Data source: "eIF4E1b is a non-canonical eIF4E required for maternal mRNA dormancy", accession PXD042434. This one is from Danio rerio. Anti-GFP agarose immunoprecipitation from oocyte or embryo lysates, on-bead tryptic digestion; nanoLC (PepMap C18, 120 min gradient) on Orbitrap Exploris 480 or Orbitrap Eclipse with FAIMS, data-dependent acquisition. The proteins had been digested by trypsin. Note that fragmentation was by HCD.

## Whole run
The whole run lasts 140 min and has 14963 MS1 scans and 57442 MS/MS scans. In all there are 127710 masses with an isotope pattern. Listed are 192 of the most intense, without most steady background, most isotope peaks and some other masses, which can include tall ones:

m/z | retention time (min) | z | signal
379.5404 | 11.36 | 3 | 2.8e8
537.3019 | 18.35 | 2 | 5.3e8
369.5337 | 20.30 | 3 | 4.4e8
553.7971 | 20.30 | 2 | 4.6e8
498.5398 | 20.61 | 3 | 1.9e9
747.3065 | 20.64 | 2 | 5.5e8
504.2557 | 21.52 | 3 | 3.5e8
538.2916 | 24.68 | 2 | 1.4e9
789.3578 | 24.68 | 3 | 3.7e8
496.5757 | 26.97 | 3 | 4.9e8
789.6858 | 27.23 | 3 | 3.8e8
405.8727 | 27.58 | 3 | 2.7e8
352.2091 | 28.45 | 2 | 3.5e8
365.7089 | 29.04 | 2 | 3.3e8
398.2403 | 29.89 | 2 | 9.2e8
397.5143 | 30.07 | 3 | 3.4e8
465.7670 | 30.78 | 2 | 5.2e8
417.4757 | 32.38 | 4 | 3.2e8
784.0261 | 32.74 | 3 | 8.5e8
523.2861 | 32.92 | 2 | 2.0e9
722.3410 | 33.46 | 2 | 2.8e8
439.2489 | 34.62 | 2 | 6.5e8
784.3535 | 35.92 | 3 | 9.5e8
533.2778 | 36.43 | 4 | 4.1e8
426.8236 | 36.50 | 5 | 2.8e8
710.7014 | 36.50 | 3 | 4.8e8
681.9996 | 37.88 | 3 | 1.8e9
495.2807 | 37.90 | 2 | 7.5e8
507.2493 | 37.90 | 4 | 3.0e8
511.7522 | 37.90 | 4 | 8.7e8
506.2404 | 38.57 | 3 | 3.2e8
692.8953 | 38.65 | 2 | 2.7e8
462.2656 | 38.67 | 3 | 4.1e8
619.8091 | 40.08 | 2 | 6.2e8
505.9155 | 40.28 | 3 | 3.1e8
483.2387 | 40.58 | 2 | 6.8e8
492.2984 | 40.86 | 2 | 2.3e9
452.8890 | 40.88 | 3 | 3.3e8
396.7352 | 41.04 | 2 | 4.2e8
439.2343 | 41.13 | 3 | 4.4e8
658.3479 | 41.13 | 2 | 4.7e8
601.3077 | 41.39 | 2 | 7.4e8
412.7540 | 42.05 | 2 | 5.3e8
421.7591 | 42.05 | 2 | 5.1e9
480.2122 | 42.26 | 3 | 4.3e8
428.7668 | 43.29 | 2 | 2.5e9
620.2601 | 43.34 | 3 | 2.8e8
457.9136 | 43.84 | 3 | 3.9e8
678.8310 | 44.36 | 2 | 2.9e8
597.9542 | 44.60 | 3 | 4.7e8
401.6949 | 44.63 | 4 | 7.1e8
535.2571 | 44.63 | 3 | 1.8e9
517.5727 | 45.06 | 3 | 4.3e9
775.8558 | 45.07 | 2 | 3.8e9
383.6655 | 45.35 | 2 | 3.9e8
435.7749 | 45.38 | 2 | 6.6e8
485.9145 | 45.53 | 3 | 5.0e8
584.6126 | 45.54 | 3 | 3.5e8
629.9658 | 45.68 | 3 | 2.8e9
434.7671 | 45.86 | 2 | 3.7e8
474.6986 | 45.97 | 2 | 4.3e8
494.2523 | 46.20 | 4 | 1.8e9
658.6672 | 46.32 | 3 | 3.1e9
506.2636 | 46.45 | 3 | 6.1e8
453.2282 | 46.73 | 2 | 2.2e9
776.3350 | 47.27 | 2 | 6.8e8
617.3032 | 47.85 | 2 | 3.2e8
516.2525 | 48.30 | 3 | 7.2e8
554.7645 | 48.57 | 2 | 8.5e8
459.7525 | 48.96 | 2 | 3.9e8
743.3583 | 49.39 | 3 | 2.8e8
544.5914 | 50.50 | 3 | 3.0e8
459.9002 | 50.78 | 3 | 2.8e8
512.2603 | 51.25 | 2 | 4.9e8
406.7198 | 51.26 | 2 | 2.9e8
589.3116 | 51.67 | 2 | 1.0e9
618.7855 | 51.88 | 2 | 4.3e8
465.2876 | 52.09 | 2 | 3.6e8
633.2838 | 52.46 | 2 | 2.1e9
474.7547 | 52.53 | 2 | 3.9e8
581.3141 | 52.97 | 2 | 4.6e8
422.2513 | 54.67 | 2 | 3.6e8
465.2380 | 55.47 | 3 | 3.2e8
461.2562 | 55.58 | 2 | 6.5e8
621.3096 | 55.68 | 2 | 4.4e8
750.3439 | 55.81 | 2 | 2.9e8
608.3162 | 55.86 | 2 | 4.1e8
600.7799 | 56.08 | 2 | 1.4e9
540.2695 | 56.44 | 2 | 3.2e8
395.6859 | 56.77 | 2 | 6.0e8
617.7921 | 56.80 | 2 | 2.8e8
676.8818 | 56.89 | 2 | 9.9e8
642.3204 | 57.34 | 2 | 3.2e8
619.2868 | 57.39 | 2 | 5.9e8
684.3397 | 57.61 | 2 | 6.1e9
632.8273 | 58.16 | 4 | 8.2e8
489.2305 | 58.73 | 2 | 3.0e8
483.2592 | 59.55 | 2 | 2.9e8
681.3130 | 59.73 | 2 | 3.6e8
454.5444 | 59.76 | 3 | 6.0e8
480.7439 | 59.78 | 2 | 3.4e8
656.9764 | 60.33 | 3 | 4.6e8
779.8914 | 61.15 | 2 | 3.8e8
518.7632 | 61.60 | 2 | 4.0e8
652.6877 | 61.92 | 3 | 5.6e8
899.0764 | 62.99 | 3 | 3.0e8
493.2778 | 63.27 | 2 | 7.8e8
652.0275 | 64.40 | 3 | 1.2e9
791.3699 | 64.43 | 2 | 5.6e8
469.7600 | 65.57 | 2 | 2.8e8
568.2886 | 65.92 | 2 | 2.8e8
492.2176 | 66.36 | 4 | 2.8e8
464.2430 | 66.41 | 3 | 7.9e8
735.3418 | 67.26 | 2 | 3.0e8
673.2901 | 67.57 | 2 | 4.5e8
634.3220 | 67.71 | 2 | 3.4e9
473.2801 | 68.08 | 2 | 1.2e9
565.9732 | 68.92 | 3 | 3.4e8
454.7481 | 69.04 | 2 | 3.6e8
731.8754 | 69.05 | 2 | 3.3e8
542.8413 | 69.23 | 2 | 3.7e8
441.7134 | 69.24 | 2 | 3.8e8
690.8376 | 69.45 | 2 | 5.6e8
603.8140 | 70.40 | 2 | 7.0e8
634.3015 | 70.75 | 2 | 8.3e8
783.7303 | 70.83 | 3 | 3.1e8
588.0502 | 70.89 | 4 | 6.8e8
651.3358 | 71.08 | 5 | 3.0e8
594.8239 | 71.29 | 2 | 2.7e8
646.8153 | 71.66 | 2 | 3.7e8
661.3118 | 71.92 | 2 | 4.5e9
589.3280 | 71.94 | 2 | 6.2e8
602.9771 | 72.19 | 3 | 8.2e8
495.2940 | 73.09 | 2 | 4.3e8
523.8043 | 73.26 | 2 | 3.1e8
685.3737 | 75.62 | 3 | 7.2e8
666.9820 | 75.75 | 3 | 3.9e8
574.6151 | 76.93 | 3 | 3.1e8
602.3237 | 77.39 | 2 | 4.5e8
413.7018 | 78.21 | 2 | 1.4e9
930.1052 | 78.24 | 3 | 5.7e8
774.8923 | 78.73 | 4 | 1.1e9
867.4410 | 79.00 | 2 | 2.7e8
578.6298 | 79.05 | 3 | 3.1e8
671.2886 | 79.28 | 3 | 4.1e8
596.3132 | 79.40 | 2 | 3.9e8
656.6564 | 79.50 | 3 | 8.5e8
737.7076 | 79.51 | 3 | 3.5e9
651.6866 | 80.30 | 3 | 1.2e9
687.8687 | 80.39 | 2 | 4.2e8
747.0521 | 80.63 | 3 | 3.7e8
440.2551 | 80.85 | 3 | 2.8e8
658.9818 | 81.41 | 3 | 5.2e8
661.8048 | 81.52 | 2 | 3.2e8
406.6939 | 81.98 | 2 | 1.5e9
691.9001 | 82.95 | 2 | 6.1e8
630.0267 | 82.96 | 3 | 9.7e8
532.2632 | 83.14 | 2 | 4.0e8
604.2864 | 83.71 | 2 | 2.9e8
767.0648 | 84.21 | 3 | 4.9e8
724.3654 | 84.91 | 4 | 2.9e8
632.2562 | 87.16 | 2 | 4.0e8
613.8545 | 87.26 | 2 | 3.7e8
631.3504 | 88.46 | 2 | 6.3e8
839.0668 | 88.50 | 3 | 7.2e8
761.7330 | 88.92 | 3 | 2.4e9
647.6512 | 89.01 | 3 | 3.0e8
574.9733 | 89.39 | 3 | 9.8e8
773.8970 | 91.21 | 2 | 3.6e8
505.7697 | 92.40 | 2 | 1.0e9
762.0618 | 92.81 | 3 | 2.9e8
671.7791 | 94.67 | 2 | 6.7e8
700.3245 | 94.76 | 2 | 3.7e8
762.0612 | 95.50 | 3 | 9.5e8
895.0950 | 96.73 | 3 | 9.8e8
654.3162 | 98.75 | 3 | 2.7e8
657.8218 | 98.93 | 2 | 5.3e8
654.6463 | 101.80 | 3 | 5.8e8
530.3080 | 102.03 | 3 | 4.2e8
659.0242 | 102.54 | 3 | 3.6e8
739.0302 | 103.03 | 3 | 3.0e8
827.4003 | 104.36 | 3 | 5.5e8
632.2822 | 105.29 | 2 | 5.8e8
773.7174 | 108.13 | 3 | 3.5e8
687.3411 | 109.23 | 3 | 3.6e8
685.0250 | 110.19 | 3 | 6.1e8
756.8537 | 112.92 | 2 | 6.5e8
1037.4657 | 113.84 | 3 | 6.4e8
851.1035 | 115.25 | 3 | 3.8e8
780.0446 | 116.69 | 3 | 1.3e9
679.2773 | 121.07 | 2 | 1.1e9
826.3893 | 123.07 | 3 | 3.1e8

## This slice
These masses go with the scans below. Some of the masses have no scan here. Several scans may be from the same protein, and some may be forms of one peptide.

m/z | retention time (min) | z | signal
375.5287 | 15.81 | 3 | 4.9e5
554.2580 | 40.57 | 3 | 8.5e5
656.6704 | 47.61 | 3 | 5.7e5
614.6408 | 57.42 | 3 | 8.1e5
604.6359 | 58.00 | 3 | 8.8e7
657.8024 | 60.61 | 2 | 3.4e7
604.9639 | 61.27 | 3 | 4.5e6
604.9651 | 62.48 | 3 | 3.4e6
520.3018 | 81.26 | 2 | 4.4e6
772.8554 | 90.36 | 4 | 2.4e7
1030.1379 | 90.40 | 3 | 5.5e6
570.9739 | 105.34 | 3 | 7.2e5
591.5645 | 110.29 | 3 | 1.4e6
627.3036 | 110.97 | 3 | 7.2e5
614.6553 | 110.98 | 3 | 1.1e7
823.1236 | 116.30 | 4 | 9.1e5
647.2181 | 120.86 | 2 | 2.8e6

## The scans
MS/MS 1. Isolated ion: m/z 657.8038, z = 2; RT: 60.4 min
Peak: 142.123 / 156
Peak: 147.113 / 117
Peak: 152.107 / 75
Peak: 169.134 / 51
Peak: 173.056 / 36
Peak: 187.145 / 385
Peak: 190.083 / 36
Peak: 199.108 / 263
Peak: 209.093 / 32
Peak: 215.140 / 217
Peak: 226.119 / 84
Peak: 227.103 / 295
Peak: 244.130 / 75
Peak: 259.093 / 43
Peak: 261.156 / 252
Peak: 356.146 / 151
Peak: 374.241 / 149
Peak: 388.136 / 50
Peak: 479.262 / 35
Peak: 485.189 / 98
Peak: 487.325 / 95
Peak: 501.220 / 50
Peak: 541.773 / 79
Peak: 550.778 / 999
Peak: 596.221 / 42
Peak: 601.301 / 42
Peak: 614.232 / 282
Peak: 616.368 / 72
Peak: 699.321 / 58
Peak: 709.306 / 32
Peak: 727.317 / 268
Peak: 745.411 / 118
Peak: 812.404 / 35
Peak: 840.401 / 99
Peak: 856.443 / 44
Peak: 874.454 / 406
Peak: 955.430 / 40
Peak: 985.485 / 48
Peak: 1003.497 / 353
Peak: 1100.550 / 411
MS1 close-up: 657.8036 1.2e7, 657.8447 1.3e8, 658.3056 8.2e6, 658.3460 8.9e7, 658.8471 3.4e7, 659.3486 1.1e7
Rank 1: unidentified

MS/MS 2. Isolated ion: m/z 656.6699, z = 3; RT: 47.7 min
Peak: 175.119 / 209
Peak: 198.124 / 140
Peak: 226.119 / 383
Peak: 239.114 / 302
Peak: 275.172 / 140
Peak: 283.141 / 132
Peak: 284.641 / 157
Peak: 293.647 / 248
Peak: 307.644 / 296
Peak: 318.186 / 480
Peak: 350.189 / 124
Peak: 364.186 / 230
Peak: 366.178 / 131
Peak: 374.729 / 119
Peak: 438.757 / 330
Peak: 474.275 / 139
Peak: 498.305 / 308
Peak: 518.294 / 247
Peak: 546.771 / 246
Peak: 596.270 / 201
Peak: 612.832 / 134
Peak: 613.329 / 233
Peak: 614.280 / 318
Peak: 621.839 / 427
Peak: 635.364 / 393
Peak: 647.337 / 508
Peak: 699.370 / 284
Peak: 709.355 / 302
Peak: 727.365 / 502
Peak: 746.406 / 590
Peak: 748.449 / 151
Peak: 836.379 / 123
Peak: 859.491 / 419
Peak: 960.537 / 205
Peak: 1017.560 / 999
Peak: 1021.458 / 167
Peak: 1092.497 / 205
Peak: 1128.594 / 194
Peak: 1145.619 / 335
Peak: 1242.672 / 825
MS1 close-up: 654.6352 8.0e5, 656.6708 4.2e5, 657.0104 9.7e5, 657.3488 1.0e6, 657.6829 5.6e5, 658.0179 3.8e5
Rank 1: REIVHIQAGQC[+45.9877]GNQIGAK, uncertain, 45%; or REIVHLQAGQC[+45.9877]GNQIGAK, uncertain, 45%
Mass alone cannot separate the I and L versions.
Protein: Tubulin beta chain (tubb4b, Q6P5M9)
Fragment matches for the first candidate: [(275.172, "y3"), (318.186, "b5++"), (374.729, "b6++"), (438.757, "b7++"), (474.275, "b8++"), (498.305, "b4"), (613.329, "y6-NH3"), (635.364, "b5"), (748.449, "b6"), (836.379, "y8"), (1021.458, "y10"), (1092.497, "y11")]
Likely also present: HTHTHLPQGTLVETLER (3+), giving y1 175.119, b2 239.114, y4 518.294, b5 614.280, y5 647.337, b6 727.365, y6 746.406, y7 859.491, y8 960.537, y9 1017.560, y10 1145.619, y11 1242.672

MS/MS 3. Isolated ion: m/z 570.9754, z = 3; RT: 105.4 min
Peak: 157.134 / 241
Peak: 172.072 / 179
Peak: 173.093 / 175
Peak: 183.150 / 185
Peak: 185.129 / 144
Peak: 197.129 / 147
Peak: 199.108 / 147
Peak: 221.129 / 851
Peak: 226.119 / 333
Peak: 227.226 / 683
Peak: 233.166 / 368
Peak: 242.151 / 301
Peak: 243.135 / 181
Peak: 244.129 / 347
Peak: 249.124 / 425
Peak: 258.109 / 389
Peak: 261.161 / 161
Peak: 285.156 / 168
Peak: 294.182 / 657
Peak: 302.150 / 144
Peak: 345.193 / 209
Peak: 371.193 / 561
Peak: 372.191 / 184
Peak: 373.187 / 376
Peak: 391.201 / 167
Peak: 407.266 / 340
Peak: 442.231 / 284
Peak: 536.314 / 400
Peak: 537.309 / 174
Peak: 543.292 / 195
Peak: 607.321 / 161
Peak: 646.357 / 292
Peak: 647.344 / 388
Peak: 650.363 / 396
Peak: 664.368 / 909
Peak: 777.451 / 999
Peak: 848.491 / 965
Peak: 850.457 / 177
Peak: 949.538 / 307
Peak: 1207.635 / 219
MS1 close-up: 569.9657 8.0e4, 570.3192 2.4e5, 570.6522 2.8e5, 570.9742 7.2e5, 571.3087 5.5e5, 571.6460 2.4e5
Rank 1: AATFIGNSTAIQELFK, secure, 99%
Protein: Tubulin beta chain (tubb4b, Q6P5M9)
Fragment matches: [(157.134, "int. AI-CO"), (172.072, "int. GN"), (173.093, "int. AT"), (185.129, "int. AI"), (221.129, "int. TF-CO"), (226.119, "b3-H2O"), (233.166, "int. FI-CO"), (242.151, "int. IQ"), (243.135, "int. EL"), (244.129, "b3"), (249.124, "int. TF"), (258.109, "int. QE"), (261.161, "int. FI"), (285.156, "int. IGN"), (294.182, "y2"), (371.193, "int. IQE"), (372.191, "int. IGNS"), (373.187, "b4-H2O"), (391.201, "b4"), (407.266, "y3"), (442.231, "int. AIQE"), (536.314, "y4"), (543.292, "b6-H2O"), (646.357, "y5-H2O"), (647.344, "y5-NH3"), (664.368, "y5"), (777.451, "y6"), (848.491, "y7"), (949.538, "y8"), (1207.635, "y11")]

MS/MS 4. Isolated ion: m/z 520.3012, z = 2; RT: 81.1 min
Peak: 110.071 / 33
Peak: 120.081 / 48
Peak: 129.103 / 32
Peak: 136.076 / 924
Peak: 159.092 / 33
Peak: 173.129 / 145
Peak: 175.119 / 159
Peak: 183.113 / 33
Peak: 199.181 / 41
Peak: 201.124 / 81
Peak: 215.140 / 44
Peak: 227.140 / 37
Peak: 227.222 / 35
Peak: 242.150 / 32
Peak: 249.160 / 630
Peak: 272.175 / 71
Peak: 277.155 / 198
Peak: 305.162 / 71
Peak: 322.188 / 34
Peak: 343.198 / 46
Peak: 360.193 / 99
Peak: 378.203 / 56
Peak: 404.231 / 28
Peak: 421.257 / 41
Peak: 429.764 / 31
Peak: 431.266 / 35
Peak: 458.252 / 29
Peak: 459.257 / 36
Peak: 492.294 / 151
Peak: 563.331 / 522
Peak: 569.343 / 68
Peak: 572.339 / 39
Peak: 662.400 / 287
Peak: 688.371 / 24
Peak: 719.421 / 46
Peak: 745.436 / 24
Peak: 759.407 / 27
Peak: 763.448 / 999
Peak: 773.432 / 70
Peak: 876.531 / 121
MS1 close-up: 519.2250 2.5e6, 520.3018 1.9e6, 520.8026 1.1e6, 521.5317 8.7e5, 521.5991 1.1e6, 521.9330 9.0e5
Rank 1: YLTVAAVFR, secure, 99%
Protein: Tubulin beta chain (tubb4b, Q6P5M9)
Fragment matches: [(120.081, "imm. F"), (136.076, "imm. Y"), (173.129, "int. TV-CO"), (175.119, "y1"), (183.113, "int. TV-H2O"), (201.124, "int. TV"), (215.140, "int. LT"), (242.150, "int. VAA"), (249.160, "a2"), (277.155, "b2"), (305.162, "y2-NH3"), (322.188, "y2"), (343.198, "int. TVAA"), (360.193, "b3-H2O"), (378.203, "b3"), (404.231, "y3-NH3"), (421.257, "y3"), (429.764, "y8-H2O++"), (459.257, "b4-H2O"), (492.294, "y4"), (563.331, "y5"), (662.400, "y6"), (745.436, "y7-H2O"), (763.448, "y7"), (876.531, "y8")]

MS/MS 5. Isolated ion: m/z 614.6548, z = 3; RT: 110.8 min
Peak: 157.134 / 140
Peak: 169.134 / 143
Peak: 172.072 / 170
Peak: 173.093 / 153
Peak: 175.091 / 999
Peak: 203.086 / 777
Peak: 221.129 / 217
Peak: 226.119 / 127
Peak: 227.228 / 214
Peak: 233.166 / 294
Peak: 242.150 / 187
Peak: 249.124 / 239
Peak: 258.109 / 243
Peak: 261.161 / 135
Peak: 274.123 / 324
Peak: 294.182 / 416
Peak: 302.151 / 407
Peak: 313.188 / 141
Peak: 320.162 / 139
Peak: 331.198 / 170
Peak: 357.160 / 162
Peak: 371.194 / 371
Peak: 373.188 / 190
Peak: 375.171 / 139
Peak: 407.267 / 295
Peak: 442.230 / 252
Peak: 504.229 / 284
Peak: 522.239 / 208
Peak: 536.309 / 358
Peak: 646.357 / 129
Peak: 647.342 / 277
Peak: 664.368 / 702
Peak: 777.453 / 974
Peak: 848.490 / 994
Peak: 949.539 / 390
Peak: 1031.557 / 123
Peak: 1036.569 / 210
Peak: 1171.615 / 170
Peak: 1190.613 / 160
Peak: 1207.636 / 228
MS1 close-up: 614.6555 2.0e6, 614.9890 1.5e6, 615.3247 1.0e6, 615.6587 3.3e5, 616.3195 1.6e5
Compared with scan 3, the neutral mass is about 131.04 Da heavier. Recurring here: scan 3's y2, y3, y4, y5, y6, y7, y8 and y11. Shifted by that mass: scan 3's b3 to 375.171 (b4 here), b4 to 522.239 (b5 here).
Rank 1: MAATFIGNSTAIQELFK, secure, 99%
Protein: Tubulin beta chain (tubb4b, Q6P5M9)
Fragment matches: [(172.072, "int. GN"), (173.093, "int. AT"), (175.091, "a2"), (203.086, "b2"), (221.129, "int. TF-CO"), (233.166, "int. FI-CO"), (242.150, "int. IQ"), (249.124, "int. TF"), (258.109, "int. QE"), (261.161, "int. FI"), (274.123, "b3"), (294.182, "y2"), (302.151, "int. ATF-H2O"), (313.188, "int. AIQ"), (320.162, "int. ATF"), (357.160, "b4-H2O"), (371.194, "int. IQE"), (375.171, "b4"), (407.267, "y3"), (442.230, "int. AIQE"), (504.229, "b5-H2O"), (522.239, "b5"), (536.309, "y4"), (646.357, "y5-H2O"), (647.342, "y5-NH3"), (664.368, "y5"), (777.453, "y6"), (848.490, "y7"), (949.539, "y8"), (1036.569, "y9"), (1190.613, "y11-NH3"), (1207.636, "y11")]

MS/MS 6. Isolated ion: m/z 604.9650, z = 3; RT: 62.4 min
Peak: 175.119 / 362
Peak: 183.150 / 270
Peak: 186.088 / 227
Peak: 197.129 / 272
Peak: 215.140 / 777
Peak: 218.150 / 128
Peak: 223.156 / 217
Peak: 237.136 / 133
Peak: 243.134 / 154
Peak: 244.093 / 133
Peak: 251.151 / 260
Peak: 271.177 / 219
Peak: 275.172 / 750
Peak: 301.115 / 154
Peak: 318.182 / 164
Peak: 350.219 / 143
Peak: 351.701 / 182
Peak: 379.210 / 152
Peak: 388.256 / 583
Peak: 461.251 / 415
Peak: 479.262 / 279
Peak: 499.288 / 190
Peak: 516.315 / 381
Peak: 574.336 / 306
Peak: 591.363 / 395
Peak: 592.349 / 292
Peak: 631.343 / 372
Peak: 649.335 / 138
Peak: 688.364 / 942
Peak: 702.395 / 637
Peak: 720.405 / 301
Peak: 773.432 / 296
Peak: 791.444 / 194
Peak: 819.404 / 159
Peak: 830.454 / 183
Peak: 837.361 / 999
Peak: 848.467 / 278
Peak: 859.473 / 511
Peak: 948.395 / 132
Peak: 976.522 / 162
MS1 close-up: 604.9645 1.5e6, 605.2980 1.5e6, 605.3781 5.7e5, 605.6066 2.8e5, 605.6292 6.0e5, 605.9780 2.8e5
Rank 1: EIVHLQAGQC[+45.9877]GN[+0.9840]QIGAK, uncertain, 45%; or EIVHIQAGQC[+45.9877]GN[+0.9840]QIGAK, uncertain, 45%
Mass alone cannot separate the I and L versions.
Protein: Tubulin beta chain (tubb4b, Q6P5M9)
Fragment matches for the first candidate: [(186.088, "int. GQ"), (215.140, "a2"), (218.150, "y2"), (223.156, "int. HL-CO"), (237.136, "int. VH"), (243.134, "b2"), (244.093, "int. N[+0.9840]Q"), (251.151, "int. HL"), (275.172, "y3"), (301.115, "int. GN[+0.9840]Q"), (350.219, "int. IVH"), (351.701, "b6-H2O++"), (379.210, "int. HLQ"), (388.256, "y4"), (461.251, "b4-H2O"), (479.262, "b4"), (499.288, "y5-NH3"), (516.315, "y5"), (574.336, "b5-H2O"), (592.349, "b5"), (631.343, "y6"), (688.364, "y7"), (702.395, "b6-H2O"), (720.405, "b6"), (773.432, "b7-H2O"), (791.444, "b7"), (830.454, "b8-H2O"), (837.361, "y8"), (848.467, "b8"), (948.395, "y9-NH3"), (976.522, "b9")]

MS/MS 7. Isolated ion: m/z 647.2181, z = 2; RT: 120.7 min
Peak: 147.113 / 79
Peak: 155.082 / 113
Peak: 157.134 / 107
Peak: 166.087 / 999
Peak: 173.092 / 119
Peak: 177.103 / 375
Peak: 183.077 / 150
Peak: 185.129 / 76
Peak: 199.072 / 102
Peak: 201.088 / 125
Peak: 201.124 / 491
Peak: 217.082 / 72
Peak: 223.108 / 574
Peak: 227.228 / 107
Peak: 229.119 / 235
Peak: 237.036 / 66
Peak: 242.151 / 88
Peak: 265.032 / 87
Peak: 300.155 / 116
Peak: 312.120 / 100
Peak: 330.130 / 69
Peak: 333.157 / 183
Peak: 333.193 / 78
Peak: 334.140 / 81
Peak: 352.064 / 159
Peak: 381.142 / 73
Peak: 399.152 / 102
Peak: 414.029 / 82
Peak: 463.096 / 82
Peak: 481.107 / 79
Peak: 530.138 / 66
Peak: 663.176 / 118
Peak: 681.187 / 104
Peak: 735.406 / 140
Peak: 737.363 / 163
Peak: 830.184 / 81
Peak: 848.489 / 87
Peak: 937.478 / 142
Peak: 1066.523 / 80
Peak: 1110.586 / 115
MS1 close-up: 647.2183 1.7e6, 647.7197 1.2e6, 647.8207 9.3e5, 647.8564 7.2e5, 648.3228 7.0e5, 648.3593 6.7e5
Rank 1: EAESC[+45.9877]DC[+45.9877]LQGF, probable, 90%
Protein: Tubulin beta chain (tubb4b, Q6P5M9)
Fragment matches: [(166.087, "y1"), (173.092, "a2"), (183.077, "b2-H2O"), (199.072, "int. ES-H2O"), (201.088, "b2"), (217.082, "int. ES"), (223.108, "y2"), (237.036, "int. SC[+45.9877]"), (242.151, "int. LQ"), (265.032, "int. C[+45.9877]D"), (312.120, "b3-H2O"), (330.130, "b3"), (333.157, "y3-H2O"), (334.140, "y3-NH3"), (352.064, "int. SC[+45.9877]D"), (399.152, "b4-H2O"), (414.029, "int. C[+45.9877]DC[+45.9877]"), (481.107, "int. ESC[+45.9877]D"), (663.176, "b6-H2O"), (681.187, "b6"), (830.184, "b7")]

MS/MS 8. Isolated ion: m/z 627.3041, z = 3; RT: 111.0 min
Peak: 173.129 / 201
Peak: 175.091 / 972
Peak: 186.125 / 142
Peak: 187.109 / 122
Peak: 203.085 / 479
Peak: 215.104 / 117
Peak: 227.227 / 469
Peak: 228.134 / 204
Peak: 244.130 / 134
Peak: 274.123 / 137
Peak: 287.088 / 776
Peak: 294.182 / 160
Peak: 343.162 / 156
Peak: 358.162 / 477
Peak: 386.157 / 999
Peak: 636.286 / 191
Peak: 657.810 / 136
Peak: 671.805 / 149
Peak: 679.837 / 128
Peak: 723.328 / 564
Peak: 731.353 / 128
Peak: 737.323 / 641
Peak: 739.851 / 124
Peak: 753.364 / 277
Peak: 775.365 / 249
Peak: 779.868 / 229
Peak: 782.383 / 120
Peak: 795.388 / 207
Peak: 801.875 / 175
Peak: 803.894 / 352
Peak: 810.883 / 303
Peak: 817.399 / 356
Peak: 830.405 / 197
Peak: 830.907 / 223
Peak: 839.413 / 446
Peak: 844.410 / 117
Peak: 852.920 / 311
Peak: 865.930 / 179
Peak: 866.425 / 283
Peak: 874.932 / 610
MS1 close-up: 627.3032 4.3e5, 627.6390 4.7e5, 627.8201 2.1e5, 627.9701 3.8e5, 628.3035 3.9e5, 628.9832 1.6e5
Rank 1: MAATFIGNSTAIQELFK with a calcium ion in place of two protons (+37.947 Da) (unlocalised), uncertain, 40%
Protein: Tubulin beta chain (tubb4b, Q6P5M9), if the peptide is right
Fragment matches: [(175.091, "a2"), (203.085, "b2"), (244.130, "int. AAT"), (274.123, "b3"), (294.182, "y2"), (679.837, "y12++"), (795.388, "y14-NH3++"), (803.894, "y14++"), (830.405, "y15-H2O++"), (830.907, "y15-NH3++"), (839.413, "y15++"), (865.930, "y16-H2O++"), (866.425, "y16-NH3++"), (874.932, "y16++")]

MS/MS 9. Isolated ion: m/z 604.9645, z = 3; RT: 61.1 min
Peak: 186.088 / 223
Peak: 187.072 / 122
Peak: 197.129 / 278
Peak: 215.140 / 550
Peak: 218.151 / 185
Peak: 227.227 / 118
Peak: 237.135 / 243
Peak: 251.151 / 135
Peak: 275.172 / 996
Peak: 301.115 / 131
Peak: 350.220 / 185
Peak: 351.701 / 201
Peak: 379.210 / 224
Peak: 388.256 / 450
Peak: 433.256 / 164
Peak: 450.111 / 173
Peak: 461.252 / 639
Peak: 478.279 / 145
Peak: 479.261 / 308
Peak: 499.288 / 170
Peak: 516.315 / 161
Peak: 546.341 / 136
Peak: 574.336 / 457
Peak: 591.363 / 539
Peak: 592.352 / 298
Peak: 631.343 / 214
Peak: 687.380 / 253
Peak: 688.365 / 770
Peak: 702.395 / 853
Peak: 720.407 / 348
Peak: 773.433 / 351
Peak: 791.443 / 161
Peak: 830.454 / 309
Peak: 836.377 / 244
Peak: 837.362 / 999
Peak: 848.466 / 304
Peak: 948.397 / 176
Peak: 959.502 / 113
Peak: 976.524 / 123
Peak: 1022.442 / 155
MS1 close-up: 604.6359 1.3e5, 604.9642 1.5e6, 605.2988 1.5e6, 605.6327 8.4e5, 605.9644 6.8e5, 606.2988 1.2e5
Rank 1: EIVHLQAGQC[+45.9877]GN[+0.9840]QIGAK, uncertain, 45%; or EIVHIQAGQC[+45.9877]GN[+0.9840]QIGAK, uncertain, 45%
Mass alone cannot separate the I and L versions.
Protein: Tubulin beta chain (tubb4b, Q6P5M9)
Fragment matches for the first candidate: [(186.088, "int. GQ"), (215.140, "a2"), (218.151, "y2"), (237.135, "int. VH"), (251.151, "int. HL"), (275.172, "y3"), (301.115, "int. GN[+0.9840]Q"), (350.220, "int. IVH"), (351.701, "b6-H2O++"), (379.210, "int. HLQ"), (388.256, "y4"), (450.111, "int. QC[+45.9877]GN[+0.9840]"), (461.252, "b4-H2O"), (478.279, "int. VHLQ"), (479.261, "b4"), (499.288, "y5-NH3"), (516.315, "y5"), (574.336, "b5-H2O"), (592.352, "b5"), (631.343, "y6"), (688.365, "y7"), (702.395, "b6-H2O"), (720.407, "b6"), (773.433, "b7-H2O"), (791.443, "b7"), (830.454, "b8-H2O"), (837.362, "y8"), (848.466, "b8"), (948.397, "y9-NH3"), (959.502, "b9-NH3"), (976.524, "b9"), (1022.442, "y10")]

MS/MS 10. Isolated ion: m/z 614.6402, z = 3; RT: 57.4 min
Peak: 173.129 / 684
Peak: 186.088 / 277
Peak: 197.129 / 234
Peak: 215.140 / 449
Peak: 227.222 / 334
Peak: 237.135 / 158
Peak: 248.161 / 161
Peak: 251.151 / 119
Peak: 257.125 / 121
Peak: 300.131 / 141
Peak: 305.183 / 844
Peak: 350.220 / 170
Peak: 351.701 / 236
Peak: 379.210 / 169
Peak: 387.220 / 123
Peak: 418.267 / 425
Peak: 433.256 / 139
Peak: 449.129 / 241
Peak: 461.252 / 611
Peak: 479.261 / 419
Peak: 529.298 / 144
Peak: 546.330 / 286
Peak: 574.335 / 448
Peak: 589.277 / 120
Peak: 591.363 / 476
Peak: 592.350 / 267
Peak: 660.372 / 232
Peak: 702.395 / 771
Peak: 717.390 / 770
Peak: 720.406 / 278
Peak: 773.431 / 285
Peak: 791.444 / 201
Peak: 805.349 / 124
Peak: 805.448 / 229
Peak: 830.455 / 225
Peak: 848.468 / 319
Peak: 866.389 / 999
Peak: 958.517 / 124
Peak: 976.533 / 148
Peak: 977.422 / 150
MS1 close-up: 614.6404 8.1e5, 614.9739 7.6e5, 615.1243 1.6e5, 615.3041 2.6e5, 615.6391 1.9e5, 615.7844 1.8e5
Rank 1: EIVHIQAGQC[+45.9877]GNQIGTK, probable, 90%
Protein: a variant or close relative of Tubulin beta chain (tubb4b, Q6P5M9)
Fragment matches: [(186.088, "int. GQ"), (215.140, "a2"), (237.135, "int. VH"), (248.161, "y2"), (251.151, "int. HI"), (257.125, "int. QAG"), (300.131, "int. GNQ"), (305.183, "y3"), (350.220, "int. IVH"), (351.701, "b6-H2O++"), (379.210, "int. HIQ"), (387.220, "b7-H2O++"), (418.267, "y4"), (449.129, "int. QC[+45.9877]GN"), (461.252, "b4-H2O"), (479.261, "b4"), (529.298, "y5-NH3"), (546.330, "y5"), (574.335, "b5-H2O"), (592.350, "b5"), (660.372, "y6"), (702.395, "b6-H2O"), (717.390, "y7"), (720.406, "b6"), (773.431, "b7-H2O"), (791.444, "b7"), (830.455, "b8-H2O"), (848.468, "b8"), (866.389, "y8"), (958.517, "b9-H2O"), (976.533, "b9"), (977.422, "y9-NH3")]

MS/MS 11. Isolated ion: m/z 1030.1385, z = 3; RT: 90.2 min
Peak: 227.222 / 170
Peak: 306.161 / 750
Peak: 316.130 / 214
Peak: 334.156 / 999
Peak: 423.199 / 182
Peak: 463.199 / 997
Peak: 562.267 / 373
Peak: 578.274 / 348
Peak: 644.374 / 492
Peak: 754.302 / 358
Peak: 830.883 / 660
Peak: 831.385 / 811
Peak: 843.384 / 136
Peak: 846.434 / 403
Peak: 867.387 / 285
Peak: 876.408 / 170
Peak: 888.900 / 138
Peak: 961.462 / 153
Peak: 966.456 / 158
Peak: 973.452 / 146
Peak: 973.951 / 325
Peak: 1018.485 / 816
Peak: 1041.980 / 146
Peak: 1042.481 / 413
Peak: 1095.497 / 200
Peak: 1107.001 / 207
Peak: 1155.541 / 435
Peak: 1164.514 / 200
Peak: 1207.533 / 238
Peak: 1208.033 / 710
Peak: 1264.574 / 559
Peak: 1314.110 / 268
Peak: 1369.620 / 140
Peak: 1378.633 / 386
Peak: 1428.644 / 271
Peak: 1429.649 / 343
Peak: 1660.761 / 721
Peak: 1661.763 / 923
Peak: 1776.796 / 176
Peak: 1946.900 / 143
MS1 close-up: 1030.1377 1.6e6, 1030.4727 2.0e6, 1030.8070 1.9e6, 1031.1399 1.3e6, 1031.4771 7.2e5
Rank 1: FWEVISDEHGIDPTGSYHGDSDLQLDR, probable, 90%
Protein: Tubulin beta chain (tubb4b, Q6P5M9)
Fragment matches: [(306.161, "a2"), (316.130, "int. WE"), (334.156, "b2"), (423.199, "int. HGID"), (463.199, "b3"), (562.267, "b4"), (578.274, "y10++"), (644.374, "y5"), (830.883, "y15++"), (831.385, "y15++ M+1"), (846.434, "y7"), (961.462, "y8"), (973.452, "y18++"), (973.951, "y18++ M+1"), (1018.485, "y9"), (1041.980, "y19++"), (1155.541, "y10"), (1207.533, "y22++"), (1369.620, "y25-NH3++"), (1428.644, "b12"), (1429.649, "b12 M+1"), (1660.761, "y15"), (1661.763, "y15 M+1")]

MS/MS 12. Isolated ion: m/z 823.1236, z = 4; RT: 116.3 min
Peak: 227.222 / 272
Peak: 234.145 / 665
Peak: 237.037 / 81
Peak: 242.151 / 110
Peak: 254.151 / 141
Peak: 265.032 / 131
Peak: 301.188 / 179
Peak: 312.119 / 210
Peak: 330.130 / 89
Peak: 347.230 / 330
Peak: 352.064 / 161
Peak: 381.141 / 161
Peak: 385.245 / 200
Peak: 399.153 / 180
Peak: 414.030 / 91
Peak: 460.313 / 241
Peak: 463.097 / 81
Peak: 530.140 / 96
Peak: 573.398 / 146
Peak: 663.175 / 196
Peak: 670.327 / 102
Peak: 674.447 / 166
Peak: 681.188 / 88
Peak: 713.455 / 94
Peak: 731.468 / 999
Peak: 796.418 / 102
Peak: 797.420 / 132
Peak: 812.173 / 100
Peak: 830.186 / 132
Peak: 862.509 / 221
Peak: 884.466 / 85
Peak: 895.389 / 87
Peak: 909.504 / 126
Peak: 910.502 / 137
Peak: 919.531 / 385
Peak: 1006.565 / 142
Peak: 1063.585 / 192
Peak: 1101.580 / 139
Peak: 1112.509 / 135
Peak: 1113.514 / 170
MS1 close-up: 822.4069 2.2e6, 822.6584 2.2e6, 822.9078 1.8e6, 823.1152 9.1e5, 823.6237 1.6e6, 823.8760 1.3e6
Relative to scan 7, the neutral mass is about 1996.04 Da heavier. The peaks in common include scan 7's b3, b6 and b7.
Rank 1: EAESC[+45.9877]DC[+45.9877]LQGFQLTHSLGGGTGSGMGTLLISK, probable, 90%
Protein: Tubulin beta chain (tubb4b, Q6P5M9)
Fragment matches: [(234.145, "y2"), (237.037, "int. SC[+45.9877]"), (242.151, "int. LQ"), (265.032, "int. C[+45.9877]D"), (312.119, "b3-H2O"), (330.130, "b3"), (347.230, "y3"), (352.064, "int. SC[+45.9877]D"), (385.245, "int. GTLL"), (399.153, "b4-H2O"), (414.030, "int. C[+45.9877]DC[+45.9877]"), (460.313, "y4"), (573.398, "y5"), (663.175, "b6-H2O"), (674.447, "y6"), (681.188, "b6"), (713.455, "y7-H2O"), (731.468, "y7"), (812.173, "b7-H2O"), (830.186, "b7"), (862.509, "y8"), (919.531, "y9"), (1006.565, "y10"), (1063.585, "y11")]

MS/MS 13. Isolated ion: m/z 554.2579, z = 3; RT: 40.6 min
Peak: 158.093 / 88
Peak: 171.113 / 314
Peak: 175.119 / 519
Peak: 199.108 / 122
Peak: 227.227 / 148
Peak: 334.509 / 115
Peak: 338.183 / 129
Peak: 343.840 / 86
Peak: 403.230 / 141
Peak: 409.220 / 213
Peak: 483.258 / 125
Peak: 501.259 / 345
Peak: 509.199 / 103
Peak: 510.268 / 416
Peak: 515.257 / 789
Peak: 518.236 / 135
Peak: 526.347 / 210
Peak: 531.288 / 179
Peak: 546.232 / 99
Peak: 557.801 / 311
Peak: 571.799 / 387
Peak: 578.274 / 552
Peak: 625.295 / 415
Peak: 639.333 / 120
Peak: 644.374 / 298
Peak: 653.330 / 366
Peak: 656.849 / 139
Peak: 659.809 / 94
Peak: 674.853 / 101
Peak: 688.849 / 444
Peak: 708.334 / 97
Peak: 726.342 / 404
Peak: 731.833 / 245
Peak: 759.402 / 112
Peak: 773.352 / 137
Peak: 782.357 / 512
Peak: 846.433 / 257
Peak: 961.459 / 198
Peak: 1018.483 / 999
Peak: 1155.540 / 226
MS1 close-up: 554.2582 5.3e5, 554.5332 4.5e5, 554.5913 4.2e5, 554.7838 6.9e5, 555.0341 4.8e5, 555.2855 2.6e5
Relative to scan 11, the neutral mass is about 1427.64 Da lighter. Recurring here: that scan's y5, y7, y8, y9, y10 and y10++.
Rank 1: PTGSYHGDSDLQLDR, secure, 99%
Protein: Tubulin beta chain (tubb4b, Q6P5M9)
Fragment matches: [(158.093, "y1-NH3"), (171.113, "a2"), (175.119, "y1"), (199.108, "b2"), (403.230, "y3"), (509.199, "b10++"), (531.288, "y4"), (578.274, "y10++"), (644.374, "y5"), (659.809, "y11++"), (731.833, "y13++"), (759.402, "y6"), (773.352, "y14-H2O++"), (782.357, "y14++"), (846.433, "y7"), (961.459, "y8"), (1018.483, "y9"), (1155.540, "y10")]

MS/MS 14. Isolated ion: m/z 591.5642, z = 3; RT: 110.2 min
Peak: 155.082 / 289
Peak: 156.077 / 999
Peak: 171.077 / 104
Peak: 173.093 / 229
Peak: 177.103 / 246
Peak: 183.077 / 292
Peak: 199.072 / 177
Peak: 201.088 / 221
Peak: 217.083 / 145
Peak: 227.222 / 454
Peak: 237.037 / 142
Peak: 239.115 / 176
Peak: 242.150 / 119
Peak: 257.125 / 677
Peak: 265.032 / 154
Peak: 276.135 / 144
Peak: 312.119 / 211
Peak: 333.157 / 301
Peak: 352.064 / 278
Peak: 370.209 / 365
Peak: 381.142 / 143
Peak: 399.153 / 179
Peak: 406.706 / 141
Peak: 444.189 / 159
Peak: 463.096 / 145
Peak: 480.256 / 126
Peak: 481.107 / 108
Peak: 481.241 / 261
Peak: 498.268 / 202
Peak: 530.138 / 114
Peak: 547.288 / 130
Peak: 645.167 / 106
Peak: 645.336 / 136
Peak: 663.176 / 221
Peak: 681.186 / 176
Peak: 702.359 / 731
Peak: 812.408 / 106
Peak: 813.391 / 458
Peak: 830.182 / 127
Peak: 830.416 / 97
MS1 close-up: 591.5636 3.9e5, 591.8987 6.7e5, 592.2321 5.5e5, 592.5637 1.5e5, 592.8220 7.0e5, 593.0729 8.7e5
Against scan 7, this peptide measures about 479.25 Da heavier. The peaks in common include that scan's b2, b6 and b7. Moved by the same mass: that scan's y1 to 645.336 (y5 here), y2 to 702.359 (y6 here).
Rank 1: EAESC[+45.9877]DC[+45.9877]LQGFQLTH, probable, 90%
Protein: Tubulin beta chain (tubb4b, Q6P5M9)
Fragment matches: [(156.077, "y1"), (173.093, "a2"), (183.077, "b2-H2O"), (199.072, "int. ES-H2O"), (201.088, "b2"), (217.083, "int. ES"), (237.037, "int. SC[+45.9877]"), (239.115, "y2-H2O"), (242.150, "int. LQ"), (257.125, "y2"), (265.032, "int. C[+45.9877]D"), (276.135, "int. FQ"), (312.119, "b3-H2O"), (333.157, "int. QGF"), (352.064, "int. SC[+45.9877]D"), (370.209, "y3"), (399.153, "b4-H2O"), (406.706, "y7-H2O++"), (480.256, "y4-H2O"), (481.107, "int. ESC[+45.9877]D"), (481.241, "y4-NH3"), (498.268, "y4"), (645.336, "y5"), (663.176, "b6-H2O"), (681.186, "b6"), (702.359, "y6"), (812.408, "y7-H2O"), (813.391, "y7-NH3"), (830.182, "b7"), (830.416, "y7")]

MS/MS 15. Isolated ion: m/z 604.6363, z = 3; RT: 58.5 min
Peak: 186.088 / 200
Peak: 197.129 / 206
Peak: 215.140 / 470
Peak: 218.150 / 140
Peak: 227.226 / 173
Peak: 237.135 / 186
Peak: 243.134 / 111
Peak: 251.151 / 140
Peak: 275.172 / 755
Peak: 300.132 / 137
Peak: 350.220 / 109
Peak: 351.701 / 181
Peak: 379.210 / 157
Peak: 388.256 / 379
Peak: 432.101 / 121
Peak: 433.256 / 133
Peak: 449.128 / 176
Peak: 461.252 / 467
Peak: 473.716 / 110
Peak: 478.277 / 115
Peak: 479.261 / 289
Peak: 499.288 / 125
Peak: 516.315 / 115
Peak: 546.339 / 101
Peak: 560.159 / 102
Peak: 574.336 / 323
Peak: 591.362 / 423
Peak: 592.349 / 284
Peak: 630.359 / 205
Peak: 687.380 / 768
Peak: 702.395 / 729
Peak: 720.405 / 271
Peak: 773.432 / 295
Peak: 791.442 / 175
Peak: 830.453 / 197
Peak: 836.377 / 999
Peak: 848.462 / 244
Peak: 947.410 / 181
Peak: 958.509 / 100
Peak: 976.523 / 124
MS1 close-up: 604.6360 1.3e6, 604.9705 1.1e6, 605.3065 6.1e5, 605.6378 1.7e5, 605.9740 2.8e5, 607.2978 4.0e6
Rank 1: EIVHLQAGQC[+45.9877]GNQIGAK, uncertain, 45%; or EIVHIQAGQC[+45.9877]GNQIGAK, uncertain, 45%
Mass alone cannot separate the I and L versions.
Protein: Tubulin beta chain (tubb4b, Q6P5M9)
Fragment matches for the first candidate: [(186.088, "int. GQ"), (215.140, "a2"), (218.150, "y2"), (237.135, "int. VH"), (243.134, "b2"), (251.151, "int. HL"), (275.172, "y3"), (300.132, "int. GNQ"), (350.220, "int. IVH"), (351.701, "b6-H2O++"), (379.210, "int. HLQ"), (388.256, "y4"), (449.128, "int. QC[+45.9877]GN"), (461.252, "b4-H2O"), (478.277, "int. VHLQ"), (479.261, "b4"), (499.288, "y5-NH3"), (516.315, "y5"), (574.336, "b5-H2O"), (592.349, "b5"), (630.359, "y6"), (687.380, "y7"), (702.395, "b6-H2O"), (720.405, "b6"), (773.432, "b7-H2O"), (791.442, "b7"), (830.453, "b8-H2O"), (836.377, "y8"), (848.462, "b8"), (947.410, "y9-NH3"), (958.509, "b9-H2O"), (976.523, "b9")]

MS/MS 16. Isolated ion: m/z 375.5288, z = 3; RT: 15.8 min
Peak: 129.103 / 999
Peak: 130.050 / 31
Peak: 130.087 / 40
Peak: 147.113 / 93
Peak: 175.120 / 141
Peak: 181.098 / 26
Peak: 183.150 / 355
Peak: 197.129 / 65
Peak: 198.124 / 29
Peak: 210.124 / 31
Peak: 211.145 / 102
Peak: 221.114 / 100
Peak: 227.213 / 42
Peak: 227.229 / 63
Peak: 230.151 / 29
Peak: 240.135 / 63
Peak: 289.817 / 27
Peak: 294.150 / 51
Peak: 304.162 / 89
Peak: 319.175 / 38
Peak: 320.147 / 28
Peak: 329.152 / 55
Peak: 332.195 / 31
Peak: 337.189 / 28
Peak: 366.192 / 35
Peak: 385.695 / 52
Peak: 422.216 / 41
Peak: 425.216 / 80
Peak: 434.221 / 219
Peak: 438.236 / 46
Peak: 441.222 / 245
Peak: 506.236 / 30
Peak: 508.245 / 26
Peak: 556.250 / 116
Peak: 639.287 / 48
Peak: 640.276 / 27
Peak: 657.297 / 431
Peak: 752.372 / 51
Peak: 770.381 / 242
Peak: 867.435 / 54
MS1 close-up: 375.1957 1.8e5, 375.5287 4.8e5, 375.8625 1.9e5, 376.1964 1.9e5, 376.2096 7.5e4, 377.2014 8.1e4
Rank 1: [+42.0106]-SKPLTDHER, secure, 99%
Protein: Alpha-1,4 glucan phosphorylase (pygb, A4IG19)
Fragment matches: [(130.050, "b1"), (175.120, "y1"), (183.150, "int. PL-CO"), (211.145, "int. PL"), (221.114, "y3++"), (230.151, "a2"), (240.135, "b2-H2O"), (289.817, "y7+++"), (304.162, "y2"), (320.147, "y5-H2O++"), (329.152, "y5++"), (337.189, "b3-H2O"), (385.695, "y6++"), (425.216, "y7-H2O++"), (434.221, "y7++"), (441.222, "y3"), (556.250, "y4"), (639.287, "y5-H2O"), (640.276, "y5-NH3"), (657.297, "y5"), (752.372, "y6-H2O"), (770.381, "y6"), (867.435, "y7")]

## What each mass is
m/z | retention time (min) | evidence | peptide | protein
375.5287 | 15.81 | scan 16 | [+42.0106]-SKPLTDHER | pygb
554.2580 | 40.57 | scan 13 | PTGSYHGDSDLQLDR | tubb4b
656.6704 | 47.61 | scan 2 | REIVHIQAGQC[+45.9877]GNQIGAK (I or L uncertain) | tubb4b
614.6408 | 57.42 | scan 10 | EIVHIQAGQC[+45.9877]GNQIGTK | a variant or close relative of tubb4b
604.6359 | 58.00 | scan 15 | EIVHLQAGQC[+45.9877]GNQIGAK (I or L uncertain) | tubb4b
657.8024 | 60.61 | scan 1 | not assigned | -
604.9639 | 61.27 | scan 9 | EIVHLQAGQC[+45.9877]GN[+0.9840]QIGAK (I or L uncertain) | tubb4b
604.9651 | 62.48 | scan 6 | EIVHLQAGQC[+45.9877]GN[+0.9840]QIGAK (I or L uncertain) | tubb4b
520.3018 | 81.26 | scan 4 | YLTVAAVFR | tubb4b
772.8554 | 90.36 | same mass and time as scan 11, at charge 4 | FWEVISDEHGIDPTGSYHGDSDLQLDR | tubb4b
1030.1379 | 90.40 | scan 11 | FWEVISDEHGIDPTGSYHGDSDLQLDR | tubb4b
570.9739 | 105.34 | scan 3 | AATFIGNSTAIQELFK | tubb4b
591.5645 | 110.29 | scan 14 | EAESC[+45.9877]DC[+45.9877]LQGFQLTH | tubb4b
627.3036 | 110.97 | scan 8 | MAATFIGNSTAIQELFK with a calcium ion in place of two protons (+37.947 Da) (unlocalised) (only a guess) | tubb4b, if the peptide is right
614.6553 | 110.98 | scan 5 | MAATFIGNSTAIQELFK | tubb4b
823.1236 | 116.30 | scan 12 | EAESC[+45.9877]DC[+45.9877]LQGFQLTHSLGGGTGSGMGTLLISK | tubb4b
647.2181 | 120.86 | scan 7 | EAESC[+45.9877]DC[+45.9877]LQGF | tubb4b

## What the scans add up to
- Scans 2, 3, 4, 5, 6, 7, 9, 10, 11, 12, 13, 14 and 15: 11 peptides of Tubulin beta chain (tubb4b, Q6P5M9) or of its close relatives. Scan 8 may belong here too.